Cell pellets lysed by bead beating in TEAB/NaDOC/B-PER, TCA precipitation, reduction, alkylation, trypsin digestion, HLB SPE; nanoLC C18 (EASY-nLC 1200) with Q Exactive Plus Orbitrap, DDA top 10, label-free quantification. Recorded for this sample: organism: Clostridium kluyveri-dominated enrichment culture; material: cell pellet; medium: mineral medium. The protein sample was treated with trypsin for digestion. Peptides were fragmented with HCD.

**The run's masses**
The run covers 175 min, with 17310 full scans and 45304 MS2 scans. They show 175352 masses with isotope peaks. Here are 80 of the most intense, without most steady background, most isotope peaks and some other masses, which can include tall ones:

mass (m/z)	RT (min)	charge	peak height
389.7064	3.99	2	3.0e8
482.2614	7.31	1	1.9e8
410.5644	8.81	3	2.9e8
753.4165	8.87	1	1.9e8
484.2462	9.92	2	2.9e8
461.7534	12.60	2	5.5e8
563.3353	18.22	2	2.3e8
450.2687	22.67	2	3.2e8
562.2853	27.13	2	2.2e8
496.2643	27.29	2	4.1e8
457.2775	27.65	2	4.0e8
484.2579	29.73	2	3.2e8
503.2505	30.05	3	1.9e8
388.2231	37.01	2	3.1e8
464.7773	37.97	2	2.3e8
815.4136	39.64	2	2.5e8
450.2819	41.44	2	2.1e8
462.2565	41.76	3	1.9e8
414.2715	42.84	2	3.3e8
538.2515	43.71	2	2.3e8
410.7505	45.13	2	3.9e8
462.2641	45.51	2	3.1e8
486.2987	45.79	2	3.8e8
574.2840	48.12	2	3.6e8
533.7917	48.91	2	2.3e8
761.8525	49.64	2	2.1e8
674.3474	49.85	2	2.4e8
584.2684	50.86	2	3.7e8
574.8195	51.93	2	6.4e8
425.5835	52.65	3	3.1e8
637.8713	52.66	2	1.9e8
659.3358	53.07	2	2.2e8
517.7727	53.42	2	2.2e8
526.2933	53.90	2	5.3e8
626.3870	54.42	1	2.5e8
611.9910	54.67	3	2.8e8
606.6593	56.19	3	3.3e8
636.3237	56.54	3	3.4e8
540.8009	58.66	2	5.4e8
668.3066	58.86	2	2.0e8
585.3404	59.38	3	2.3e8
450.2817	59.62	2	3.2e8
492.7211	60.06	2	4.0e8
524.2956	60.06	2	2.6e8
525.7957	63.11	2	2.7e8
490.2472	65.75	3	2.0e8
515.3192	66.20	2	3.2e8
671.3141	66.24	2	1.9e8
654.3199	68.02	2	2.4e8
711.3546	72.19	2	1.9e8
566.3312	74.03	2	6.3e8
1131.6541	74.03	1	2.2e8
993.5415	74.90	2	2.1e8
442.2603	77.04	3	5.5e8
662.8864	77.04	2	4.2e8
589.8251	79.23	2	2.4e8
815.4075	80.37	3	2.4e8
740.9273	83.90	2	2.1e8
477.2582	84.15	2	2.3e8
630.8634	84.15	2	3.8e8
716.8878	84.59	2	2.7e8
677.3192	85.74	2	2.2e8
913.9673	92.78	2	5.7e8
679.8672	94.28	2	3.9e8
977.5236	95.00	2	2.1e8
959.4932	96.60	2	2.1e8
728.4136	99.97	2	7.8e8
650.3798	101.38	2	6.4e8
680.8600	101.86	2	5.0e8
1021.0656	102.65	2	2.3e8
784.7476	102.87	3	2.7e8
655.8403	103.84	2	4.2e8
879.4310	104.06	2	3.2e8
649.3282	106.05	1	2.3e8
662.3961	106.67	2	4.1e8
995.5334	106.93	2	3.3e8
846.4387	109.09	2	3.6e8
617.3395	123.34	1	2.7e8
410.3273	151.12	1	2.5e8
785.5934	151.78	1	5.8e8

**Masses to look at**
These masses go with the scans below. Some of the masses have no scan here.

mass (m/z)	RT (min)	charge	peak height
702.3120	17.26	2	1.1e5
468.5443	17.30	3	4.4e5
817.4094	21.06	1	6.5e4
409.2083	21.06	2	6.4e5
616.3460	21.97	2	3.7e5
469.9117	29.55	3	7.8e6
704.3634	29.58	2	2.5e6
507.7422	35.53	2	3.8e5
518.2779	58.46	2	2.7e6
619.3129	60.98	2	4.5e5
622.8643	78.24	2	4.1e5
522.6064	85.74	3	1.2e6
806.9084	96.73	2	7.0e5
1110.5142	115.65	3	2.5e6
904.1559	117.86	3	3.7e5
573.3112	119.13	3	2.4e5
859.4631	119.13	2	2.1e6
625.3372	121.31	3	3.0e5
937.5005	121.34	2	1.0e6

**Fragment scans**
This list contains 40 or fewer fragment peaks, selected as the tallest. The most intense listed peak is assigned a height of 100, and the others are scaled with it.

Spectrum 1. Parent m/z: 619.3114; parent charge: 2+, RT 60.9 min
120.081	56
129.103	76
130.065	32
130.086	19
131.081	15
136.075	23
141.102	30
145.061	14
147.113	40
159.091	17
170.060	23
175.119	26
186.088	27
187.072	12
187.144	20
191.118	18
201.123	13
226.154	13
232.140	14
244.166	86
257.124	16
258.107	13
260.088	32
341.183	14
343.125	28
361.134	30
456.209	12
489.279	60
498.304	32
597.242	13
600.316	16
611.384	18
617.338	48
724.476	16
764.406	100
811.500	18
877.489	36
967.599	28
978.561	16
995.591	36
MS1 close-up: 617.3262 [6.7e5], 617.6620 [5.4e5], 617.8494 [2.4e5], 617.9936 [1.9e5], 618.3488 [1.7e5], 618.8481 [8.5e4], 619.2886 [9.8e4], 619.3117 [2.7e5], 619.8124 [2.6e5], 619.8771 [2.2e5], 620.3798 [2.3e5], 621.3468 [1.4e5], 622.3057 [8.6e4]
Peptide candidates:
1. SGDTLFQGSIGR (99%)
Labelled peaks: 175.119 -> y1, 232.140 -> y2, 489.279 -> y5, 617.338 -> y6, 764.406 -> y7, 877.489 -> y8, 145.061 -> b2, 260.088 -> b3, 361.134 -> b4, 600.316 -> y6-NH3, 343.125 -> b4-H2O, 456.209 -> b5-H2O, 186.088 -> int QG, 201.123 -> int SI, 120.081 -> immonium F

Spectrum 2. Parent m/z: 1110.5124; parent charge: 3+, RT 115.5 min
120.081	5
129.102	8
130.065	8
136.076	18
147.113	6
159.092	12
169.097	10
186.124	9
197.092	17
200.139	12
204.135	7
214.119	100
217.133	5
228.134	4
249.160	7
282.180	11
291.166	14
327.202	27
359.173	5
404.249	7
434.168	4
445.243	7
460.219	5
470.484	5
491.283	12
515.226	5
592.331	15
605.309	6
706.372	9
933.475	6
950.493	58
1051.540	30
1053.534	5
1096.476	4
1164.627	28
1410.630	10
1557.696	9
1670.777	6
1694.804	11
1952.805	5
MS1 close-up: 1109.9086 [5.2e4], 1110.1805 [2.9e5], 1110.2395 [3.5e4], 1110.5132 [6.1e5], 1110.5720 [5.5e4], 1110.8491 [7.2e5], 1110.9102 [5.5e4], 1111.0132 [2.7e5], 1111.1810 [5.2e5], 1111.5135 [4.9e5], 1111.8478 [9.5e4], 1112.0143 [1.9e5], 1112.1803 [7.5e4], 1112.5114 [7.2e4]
Peptide candidates:
1. VNIYDDDAYNESHVEDWVITPFNTSLSGK with an M+1 precursor (80%)
2. VNIYDDDAYN[Deamidated]ESHVEDWVITPFNTSLSGK (10%)
A deamidated peptide is hard to tell from a heavier isotope of the unmodified one.
Labelled peaks under the best match: 147.113 -> y1, 204.135 -> y2, 291.166 -> y3, 404.249 -> y4, 491.283 -> y5, 592.331 -> y6, 706.372 -> y7, 950.493 -> y9, 1051.540 -> y10, 1164.627 -> y11, 214.119 -> b2, 327.202 -> b3, 129.102 -> y1-H2O, 933.475 -> y9-NH3, 197.092 -> b2-NH3, 1410.630 -> b24-H2O++, 186.124 -> a2, 200.139 -> int NI-CO, 228.134 -> int NI, 359.173 -> int PFN, 460.219 -> int TPFN, 120.081 -> immonium F, 136.076 -> immonium Y, 159.092 -> immonium W

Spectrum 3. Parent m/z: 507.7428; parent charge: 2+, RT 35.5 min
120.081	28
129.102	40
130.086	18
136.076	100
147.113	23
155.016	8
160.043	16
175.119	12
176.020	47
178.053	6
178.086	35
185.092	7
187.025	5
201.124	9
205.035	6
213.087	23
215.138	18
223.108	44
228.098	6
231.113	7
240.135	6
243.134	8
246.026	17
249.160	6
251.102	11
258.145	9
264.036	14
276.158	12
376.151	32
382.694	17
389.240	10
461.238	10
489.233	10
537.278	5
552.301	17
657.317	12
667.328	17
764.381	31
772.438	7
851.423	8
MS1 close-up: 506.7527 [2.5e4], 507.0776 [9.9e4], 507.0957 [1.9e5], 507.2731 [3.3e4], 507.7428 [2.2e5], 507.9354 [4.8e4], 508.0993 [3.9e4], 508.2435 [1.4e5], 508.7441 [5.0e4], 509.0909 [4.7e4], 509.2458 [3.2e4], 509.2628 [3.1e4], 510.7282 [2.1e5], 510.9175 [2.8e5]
Peptide candidates:
1. YSPDYIEK (99%)
Labelled peaks: 147.113 -> y1, 276.158 -> y2, 389.240 -> y3, 552.301 -> y4, 667.328 -> y5, 764.381 -> y6, 382.694 -> y6++, 851.423 -> y7, 251.102 -> b2, 129.102 -> y1-H2O, 130.086 -> y1-NH3, 258.145 -> y2-H2O, 223.108 -> a2, 185.092 -> int SP, 213.087 -> int PD, 215.138 -> int IE-CO, 243.134 -> int IE, 376.151 -> int PDY, 489.233 -> int PDYI, 136.076 -> immonium Y

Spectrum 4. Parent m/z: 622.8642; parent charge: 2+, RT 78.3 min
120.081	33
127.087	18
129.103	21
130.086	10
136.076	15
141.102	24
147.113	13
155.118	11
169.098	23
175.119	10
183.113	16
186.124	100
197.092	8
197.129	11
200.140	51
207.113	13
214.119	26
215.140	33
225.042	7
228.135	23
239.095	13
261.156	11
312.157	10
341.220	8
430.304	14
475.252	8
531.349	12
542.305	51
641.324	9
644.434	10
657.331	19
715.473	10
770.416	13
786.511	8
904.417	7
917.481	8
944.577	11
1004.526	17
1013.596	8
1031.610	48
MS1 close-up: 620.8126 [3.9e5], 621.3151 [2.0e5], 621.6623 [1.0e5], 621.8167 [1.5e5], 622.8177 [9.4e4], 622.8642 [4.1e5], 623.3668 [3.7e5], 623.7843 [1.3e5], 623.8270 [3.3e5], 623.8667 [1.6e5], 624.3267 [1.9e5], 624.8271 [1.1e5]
Peptide candidates:
1. NVSGTAALTGILK (99%)
Labelled peaks: 147.113 -> y1, 430.304 -> y4, 531.349 -> y5, 644.434 -> y6, 715.473 -> y7, 786.511 -> y8, 944.577 -> y10, 1031.610 -> y11, 214.119 -> b2, 129.103 -> y1-H2O, 130.086 -> y1-NH3, 1013.596 -> y11-H2O, 197.092 -> b2-NH3, 186.124 -> a2

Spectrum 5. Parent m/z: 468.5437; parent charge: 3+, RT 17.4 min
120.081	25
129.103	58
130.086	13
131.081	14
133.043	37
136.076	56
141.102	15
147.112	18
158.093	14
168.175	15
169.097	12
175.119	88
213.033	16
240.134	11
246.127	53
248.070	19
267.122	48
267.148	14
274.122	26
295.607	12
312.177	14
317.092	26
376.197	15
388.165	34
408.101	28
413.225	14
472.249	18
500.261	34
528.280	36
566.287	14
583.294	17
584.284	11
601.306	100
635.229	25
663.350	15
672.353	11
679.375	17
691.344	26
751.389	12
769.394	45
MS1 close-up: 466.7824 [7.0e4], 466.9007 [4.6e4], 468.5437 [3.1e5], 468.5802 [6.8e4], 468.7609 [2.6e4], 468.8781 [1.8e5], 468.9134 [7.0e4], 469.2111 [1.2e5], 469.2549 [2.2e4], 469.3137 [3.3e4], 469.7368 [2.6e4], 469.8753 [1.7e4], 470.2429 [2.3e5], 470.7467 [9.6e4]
Peptide candidates:
1. SC[Carbamidomethyl]C[Carbamidomethyl]LNPATSTHR (99%)
Labelled peaks: 175.119 -> y1, 312.177 -> y2, 413.225 -> y3, 500.261 -> y4, 601.306 -> y5, 769.394 -> y7, 248.070 -> b2, 408.101 -> b3, 635.229 -> b5, 158.093 -> y1-NH3, 583.294 -> y5-H2O, 584.284 -> y5-NH3, 751.389 -> y7-H2O, 376.197 -> y7-H2O++, 141.102 -> int PA-CO, 169.097 -> int PA, 246.127 -> int C[Carbamidomethyl]L-CO, 274.122 -> int C[Carbamidomethyl]L, 388.165 -> int C[Carbamidomethyl]LN, 133.043 -> immonium C(cam)

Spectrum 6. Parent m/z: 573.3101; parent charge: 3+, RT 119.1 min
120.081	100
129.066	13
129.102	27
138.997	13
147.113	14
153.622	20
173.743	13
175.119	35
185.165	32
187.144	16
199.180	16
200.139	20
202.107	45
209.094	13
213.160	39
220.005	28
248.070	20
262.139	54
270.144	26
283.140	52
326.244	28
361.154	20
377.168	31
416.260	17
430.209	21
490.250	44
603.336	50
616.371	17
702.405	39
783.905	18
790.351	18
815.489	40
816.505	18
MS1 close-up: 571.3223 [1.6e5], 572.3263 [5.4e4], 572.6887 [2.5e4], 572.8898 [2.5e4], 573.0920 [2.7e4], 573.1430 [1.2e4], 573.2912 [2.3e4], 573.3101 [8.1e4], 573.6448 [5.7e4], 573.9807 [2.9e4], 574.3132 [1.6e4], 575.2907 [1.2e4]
Peptide candidates:
1. SC[Carbamidomethyl]LPGQFIIVIIDDK (99%)
Labelled peaks: 147.113 -> y1, 262.139 -> y2, 377.168 -> y3, 490.250 -> y4, 603.336 -> y5, 702.405 -> y6, 815.489 -> y7, 248.070 -> b2, 361.154 -> b3, 790.351 -> b7, 129.102 -> y1-H2O, 185.165 -> int IV-CO, 213.160 -> int IV, 283.140 -> int PGQ, 326.244 -> int IIV, 430.209 -> int PGQF, 120.081 -> immonium F

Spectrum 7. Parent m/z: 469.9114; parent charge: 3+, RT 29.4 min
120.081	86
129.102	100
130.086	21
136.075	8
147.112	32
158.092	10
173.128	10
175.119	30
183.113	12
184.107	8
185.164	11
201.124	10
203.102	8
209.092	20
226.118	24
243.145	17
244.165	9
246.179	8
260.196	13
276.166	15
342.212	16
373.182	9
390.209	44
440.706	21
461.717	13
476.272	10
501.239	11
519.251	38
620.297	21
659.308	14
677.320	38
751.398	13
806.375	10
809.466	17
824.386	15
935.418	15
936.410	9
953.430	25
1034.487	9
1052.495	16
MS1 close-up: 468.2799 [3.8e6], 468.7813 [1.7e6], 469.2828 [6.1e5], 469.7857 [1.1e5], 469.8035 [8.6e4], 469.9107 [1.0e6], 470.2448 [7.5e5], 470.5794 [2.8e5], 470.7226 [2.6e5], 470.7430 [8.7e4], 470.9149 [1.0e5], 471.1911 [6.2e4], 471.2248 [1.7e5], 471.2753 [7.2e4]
Peptide candidates:
1. LNKVEFGTENTR (99%)
Labelled peaks: 175.119 -> y1, 276.166 -> y2, 390.209 -> y3, 519.251 -> y4, 620.297 -> y5, 677.320 -> y6, 824.386 -> y7, 953.430 -> y8, 1052.495 -> y9, 158.092 -> y1-NH3, 373.182 -> y3-NH3, 501.239 -> y4-H2O, 659.308 -> y6-H2O, 806.375 -> y7-H2O, 935.418 -> y8-H2O, 936.410 -> y8-NH3, 1034.487 -> y9-H2O, 243.145 -> int NK, 342.212 -> int NKV, 120.081 -> immonium F

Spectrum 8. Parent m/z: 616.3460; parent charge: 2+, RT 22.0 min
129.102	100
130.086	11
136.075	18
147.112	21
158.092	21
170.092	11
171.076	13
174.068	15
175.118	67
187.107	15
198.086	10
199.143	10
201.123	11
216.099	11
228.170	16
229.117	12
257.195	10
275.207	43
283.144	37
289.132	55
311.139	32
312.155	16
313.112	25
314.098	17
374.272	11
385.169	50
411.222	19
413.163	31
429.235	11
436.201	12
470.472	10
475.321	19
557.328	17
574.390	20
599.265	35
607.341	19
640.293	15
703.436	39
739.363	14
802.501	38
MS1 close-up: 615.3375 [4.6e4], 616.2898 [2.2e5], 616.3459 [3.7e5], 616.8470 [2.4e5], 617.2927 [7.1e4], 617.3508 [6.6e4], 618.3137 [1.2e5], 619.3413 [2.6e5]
Peptide candidates:
1. QSDVVEVTVKK (99%)
Labelled peaks: 147.112 -> y1, 275.207 -> y2, 374.272 -> y3, 475.321 -> y4, 574.390 -> y5, 703.436 -> y6, 802.501 -> y7, 216.099 -> b2, 129.102 -> y1-H2O, 130.086 -> y1-NH3, 257.195 -> y2-H2O, 198.086 -> b2-H2O, 313.112 -> b3-H2O, 314.098 -> b3-NH3, 413.163 -> b4-NH3, 640.293 -> b6-H2O, 739.363 -> b7-H2O, 607.341 -> parent-H2O++, 429.235 -> int VEVT

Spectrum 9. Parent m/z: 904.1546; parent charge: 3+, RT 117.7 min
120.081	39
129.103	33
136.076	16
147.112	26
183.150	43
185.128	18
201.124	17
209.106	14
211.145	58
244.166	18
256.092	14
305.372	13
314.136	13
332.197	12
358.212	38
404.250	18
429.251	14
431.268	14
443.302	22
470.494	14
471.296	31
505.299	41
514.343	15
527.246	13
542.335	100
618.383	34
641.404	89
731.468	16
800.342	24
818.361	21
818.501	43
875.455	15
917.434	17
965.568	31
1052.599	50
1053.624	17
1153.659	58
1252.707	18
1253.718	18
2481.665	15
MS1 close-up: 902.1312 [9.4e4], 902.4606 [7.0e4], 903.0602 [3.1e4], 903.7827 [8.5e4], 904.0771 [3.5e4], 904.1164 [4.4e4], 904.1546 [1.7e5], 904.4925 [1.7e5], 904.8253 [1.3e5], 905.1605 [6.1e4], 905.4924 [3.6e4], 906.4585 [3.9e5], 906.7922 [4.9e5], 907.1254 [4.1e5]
Peptide candidates:
1. PLFIAVPTTSGTGSEVTSFSIITTGVK (99%)
Labelled peaks: 147.112 -> y1, 404.250 -> y4, 505.299 -> y5, 618.383 -> y6, 731.468 -> y7, 818.501 -> y8, 965.568 -> y9, 1052.599 -> y10, 1252.707 -> y12, 211.145 -> b2, 358.212 -> b3, 471.296 -> b4, 542.335 -> b5, 641.404 -> b6, 129.103 -> y1-H2O, 183.150 -> a2, 443.302 -> a4, 514.343 -> a5, 185.128 -> int IA, 201.124 -> int VT, 332.197 -> int FIA, 431.268 -> int FIAV, 120.081 -> immonium F, 1253.718 -> y12 iso1

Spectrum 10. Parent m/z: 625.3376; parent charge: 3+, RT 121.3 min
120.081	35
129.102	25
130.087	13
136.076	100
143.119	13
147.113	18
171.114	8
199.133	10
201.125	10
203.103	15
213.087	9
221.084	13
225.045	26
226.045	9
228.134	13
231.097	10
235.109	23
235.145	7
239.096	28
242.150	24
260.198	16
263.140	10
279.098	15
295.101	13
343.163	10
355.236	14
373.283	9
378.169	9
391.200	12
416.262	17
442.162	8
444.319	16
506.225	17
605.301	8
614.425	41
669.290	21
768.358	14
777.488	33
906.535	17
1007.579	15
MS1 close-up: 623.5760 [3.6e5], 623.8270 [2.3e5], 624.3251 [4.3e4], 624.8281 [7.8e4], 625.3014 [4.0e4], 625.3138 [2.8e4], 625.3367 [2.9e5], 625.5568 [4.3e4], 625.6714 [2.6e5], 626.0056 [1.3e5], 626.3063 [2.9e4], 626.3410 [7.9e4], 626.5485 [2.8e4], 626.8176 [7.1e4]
Peptide candidates:
1. YDVQYVVTEYGIALLK (99%)
Labelled peaks: 147.113 -> y1, 260.198 -> y2, 373.283 -> y3, 444.319 -> y4, 614.425 -> y6, 777.488 -> y7, 906.535 -> y8, 1007.579 -> y9, 279.098 -> b2, 378.169 -> b3, 506.225 -> b4, 669.290 -> b5, 768.358 -> b6, 129.102 -> y1-H2O, 130.087 -> y1-NH3, 143.119 -> int GI-CO, 171.114 -> int GI, 201.125 -> int VT, 203.103 -> int TE-CO, 213.087 -> int TE-H2O, 228.134 -> int VQ, 231.097 -> int TE, 235.145 -> int YV-CO, 242.150 -> int GIA, 263.140 -> int YV, 343.163 -> int DVQ, 355.236 -> int GIAL, 391.200 -> int VQY, 136.076 -> immonium Y

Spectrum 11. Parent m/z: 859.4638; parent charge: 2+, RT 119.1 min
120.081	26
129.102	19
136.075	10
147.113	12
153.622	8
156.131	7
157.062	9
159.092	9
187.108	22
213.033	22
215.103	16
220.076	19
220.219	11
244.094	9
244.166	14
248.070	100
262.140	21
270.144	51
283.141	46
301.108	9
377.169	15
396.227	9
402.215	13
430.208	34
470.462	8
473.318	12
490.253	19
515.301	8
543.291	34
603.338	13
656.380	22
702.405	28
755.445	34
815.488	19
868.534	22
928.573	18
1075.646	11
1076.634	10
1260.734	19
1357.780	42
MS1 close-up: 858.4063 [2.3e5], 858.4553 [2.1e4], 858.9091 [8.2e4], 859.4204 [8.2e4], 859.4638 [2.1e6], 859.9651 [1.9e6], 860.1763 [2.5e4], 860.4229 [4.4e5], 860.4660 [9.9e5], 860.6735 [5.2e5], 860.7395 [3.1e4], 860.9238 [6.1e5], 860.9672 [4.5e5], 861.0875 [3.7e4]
Same neutral mass as scan 6, in a different charge state and at about the same time. Shared peaks include that scan's b2, y1, y2, y3, y4, y5, y6 and y7.
Peptide candidates:
1. SC[Carbamidomethyl]LPGQFIIVIIDDK (99%)
Labelled peaks: 147.113 -> y1, 262.140 -> y2, 377.169 -> y3, 490.253 -> y4, 603.338 -> y5, 702.405 -> y6, 815.488 -> y7, 928.573 -> y8, 1075.646 -> y9, 1260.734 -> y11, 1357.780 -> y12, 248.070 -> b2, 129.102 -> y1-H2O, 220.076 -> a2, 283.141 -> int PGQ, 396.227 -> int LPGQ, 430.208 -> int PGQF, 543.291 -> int PGQFI, 656.380 -> int PGQFII, 120.081 -> immonium F

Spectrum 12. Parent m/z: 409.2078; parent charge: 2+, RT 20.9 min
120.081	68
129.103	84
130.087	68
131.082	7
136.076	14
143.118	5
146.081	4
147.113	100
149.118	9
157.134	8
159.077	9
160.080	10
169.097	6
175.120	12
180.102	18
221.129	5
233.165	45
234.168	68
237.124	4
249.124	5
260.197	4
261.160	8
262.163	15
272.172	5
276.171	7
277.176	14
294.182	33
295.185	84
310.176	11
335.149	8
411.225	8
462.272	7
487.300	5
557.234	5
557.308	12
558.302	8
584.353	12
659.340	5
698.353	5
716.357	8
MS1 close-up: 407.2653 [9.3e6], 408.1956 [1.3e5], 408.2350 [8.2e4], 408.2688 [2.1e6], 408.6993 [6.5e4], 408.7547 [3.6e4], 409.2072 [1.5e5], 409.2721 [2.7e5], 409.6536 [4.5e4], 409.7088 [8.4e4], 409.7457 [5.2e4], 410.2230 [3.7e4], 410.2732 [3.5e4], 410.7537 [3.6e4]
Peptide candidates:
1. TGTFTYK (99%)
Labelled peaks: 147.113 -> y1, 310.176 -> y2, 411.225 -> y3, 659.340 -> y5, 716.357 -> y6, 159.077 -> b2, 129.103 -> y1-H2O, 130.087 -> y1-NH3, 698.353 -> y6-H2O, 131.082 -> a2, 120.081 -> immonium F, 136.076 -> immonium Y

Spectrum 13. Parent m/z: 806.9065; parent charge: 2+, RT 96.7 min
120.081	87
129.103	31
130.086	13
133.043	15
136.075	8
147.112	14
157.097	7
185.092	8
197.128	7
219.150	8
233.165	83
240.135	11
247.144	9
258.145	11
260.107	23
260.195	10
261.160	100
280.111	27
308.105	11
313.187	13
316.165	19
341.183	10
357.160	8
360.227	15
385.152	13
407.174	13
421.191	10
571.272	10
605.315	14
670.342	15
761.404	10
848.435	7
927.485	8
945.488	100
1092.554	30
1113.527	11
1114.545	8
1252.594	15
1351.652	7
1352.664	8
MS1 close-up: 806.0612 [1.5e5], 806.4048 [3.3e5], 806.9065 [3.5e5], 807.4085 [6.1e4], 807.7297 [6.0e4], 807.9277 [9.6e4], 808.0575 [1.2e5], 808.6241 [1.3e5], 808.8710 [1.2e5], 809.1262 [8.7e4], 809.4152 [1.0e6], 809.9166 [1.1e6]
Peptide candidates:
1. IFVC[Carbamidomethyl]FPSGVTEVEK with an M+1 precursor (99%)
Labelled peaks: 147.112 -> y1, 605.315 -> y5, 761.404 -> y7, 848.435 -> y8, 945.488 -> y9, 1092.554 -> y10, 1252.594 -> y11, 1351.652 -> y12, 261.160 -> b2, 360.227 -> b3, 129.103 -> y1-H2O, 130.086 -> y1-NH3, 258.145 -> y2-H2O, 927.485 -> y9-H2O, 233.165 -> a2, 157.097 -> int GV, 185.092 -> int PS, 219.150 -> int FV-CO, 247.144 -> int FV, 260.107 -> int VC[Carbamidomethyl], 280.111 -> int C[Carbamidomethyl]F-CO, 308.105 -> int C[Carbamidomethyl]F, 341.183 -> int PSGV, 407.174 -> int FVC[Carbamidomethyl], 571.272 -> int PSGVTE, 120.081 -> immonium F, 133.043 -> immonium C(cam), 1352.664 -> y12 iso1

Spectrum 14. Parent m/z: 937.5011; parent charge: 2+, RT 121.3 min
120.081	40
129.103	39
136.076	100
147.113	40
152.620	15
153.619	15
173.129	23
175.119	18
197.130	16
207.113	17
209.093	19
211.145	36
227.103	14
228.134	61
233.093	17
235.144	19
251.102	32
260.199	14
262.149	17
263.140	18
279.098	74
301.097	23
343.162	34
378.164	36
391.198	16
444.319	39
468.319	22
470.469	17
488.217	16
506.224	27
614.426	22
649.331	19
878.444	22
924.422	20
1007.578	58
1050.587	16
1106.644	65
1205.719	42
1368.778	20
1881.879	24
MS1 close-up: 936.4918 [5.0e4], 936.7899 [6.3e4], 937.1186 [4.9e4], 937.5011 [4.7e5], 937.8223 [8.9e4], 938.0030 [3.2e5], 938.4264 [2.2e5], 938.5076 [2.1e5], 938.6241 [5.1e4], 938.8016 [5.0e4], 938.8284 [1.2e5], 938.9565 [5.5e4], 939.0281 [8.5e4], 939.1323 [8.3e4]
The same neutral mass as scan 10, in a different charge state and at about the same time. Recurring here: that scan's b2, b3, b4, y1, y2, y4, y6 and y9.
Peptide candidates:
1. YDVQYVVTEYGIALLK (99%)
Labelled peaks: 147.113 -> y1, 260.199 -> y2, 444.319 -> y4, 614.426 -> y6, 1007.578 -> y9, 1106.644 -> y10, 1205.719 -> y11, 1368.778 -> y12, 279.098 -> b2, 378.164 -> b3, 506.224 -> b4, 129.103 -> y1-H2O, 488.217 -> b4-H2O, 251.102 -> a2, 228.134 -> int VQ, 235.144 -> int YV-CO, 263.140 -> int YV, 343.162 -> int DVQ, 391.198 -> int VQY, 136.076 -> immonium Y

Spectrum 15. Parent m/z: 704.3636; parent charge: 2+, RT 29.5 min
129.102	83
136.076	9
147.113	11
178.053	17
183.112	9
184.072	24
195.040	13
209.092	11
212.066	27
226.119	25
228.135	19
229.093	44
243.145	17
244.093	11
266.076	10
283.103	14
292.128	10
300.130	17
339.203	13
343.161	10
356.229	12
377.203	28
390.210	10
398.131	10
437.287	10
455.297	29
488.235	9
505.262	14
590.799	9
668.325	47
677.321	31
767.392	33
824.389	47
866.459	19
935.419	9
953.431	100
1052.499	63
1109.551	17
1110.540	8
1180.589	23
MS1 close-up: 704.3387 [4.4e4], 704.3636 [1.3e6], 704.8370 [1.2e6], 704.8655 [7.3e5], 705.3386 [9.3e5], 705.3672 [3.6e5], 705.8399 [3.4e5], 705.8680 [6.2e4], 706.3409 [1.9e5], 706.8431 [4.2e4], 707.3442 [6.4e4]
Same neutral mass as scan 7, in a different charge state and at about the same time. Shared peaks include scan 7's y3, y6, y7, y8 and y9.
Peptide candidates:
1. LNKVEFGTENTR (99%)
Labelled peaks: 390.210 -> y3, 677.321 -> y6, 824.389 -> y7, 953.431 -> y8, 1052.499 -> y9, 1180.589 -> y10, 590.799 -> y10++, 228.135 -> b2, 356.229 -> b3, 455.297 -> b4, 935.419 -> y8-H2O, 339.203 -> b3-NH3, 437.287 -> b4-H2O, 243.145 -> int NK, 244.093 -> int EN
Further peaks fit a co-eluting peptide: NNADQVVYQTEK [z=2] - 147.113 -> y1, 229.093 -> b2, 300.130 -> b3, 377.203 -> y3, 505.262 -> y4, 668.325 -> y5, 767.392 -> y6, 866.459 -> y7, 1109.551 -> y9

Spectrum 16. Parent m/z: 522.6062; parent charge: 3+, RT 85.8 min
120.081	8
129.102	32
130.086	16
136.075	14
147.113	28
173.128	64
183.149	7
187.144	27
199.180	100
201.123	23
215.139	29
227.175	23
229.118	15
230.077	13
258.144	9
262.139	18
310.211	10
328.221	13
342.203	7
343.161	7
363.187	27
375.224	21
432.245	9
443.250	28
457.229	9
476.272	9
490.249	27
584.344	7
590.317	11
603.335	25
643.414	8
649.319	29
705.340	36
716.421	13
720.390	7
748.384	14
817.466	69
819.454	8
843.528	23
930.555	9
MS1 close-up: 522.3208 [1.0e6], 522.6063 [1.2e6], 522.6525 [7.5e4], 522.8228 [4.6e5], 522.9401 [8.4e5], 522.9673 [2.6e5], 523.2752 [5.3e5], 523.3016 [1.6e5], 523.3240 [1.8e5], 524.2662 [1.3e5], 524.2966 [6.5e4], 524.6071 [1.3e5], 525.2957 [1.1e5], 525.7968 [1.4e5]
Peptide candidates:
1. KYLEDVLDNISEK (99%)
Labelled peaks: 147.113 -> y1, 363.187 -> y3, 476.272 -> y4, 590.317 -> y5, 705.340 -> y6, 649.319 -> b5, 748.384 -> b6, 129.102 -> y1-H2O, 130.086 -> y1-NH3, 258.144 -> y2-H2O, 720.390 -> a6, 343.161 -> int LDN, 457.229 -> int LEDV, 136.075 -> immonium Y
Further peaks fit a co-eluting peptide: IITLIDIDK [z=2] - 227.175 -> b2, 262.139 -> y2, 328.221 -> b3, 375.224 -> y3, 490.249 -> y4, 603.335 -> y5, 716.421 -> y6, 817.466 -> y7, 930.555 -> y8

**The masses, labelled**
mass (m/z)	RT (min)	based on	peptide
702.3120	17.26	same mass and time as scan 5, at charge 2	SC[Carbamidomethyl]C[Carbamidomethyl]LNPATSTHR
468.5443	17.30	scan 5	SC[Carbamidomethyl]C[Carbamidomethyl]LNPATSTHR
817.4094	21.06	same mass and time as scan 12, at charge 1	TGTFTYK
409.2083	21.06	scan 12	TGTFTYK
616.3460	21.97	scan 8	QSDVVEVTVKK
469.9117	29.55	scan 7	LNKVEFGTENTR
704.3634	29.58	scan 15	LNKVEFGTENTR
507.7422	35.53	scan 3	YSPDYIEK
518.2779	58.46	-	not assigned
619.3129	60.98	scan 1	SGDTLFQGSIGR
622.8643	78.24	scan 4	NVSGTAALTGILK
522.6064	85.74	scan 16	KYLEDVLDNISEK
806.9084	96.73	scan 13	IFVC[Carbamidomethyl]FPSGVTEVEK with an M+1 precursor
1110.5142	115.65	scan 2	VNIYDDDAYNESHVEDWVITPFNTSLSGK with an M+1 precursor (uncertain)
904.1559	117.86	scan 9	PLFIAVPTTSGTGSEVTSFSIITTGVK
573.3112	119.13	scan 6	SC[Carbamidomethyl]LPGQFIIVIIDDK
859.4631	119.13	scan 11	SC[Carbamidomethyl]LPGQFIIVIIDDK
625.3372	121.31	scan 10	YDVQYVVTEYGIALLK
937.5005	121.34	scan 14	YDVQYVVTEYGIALLK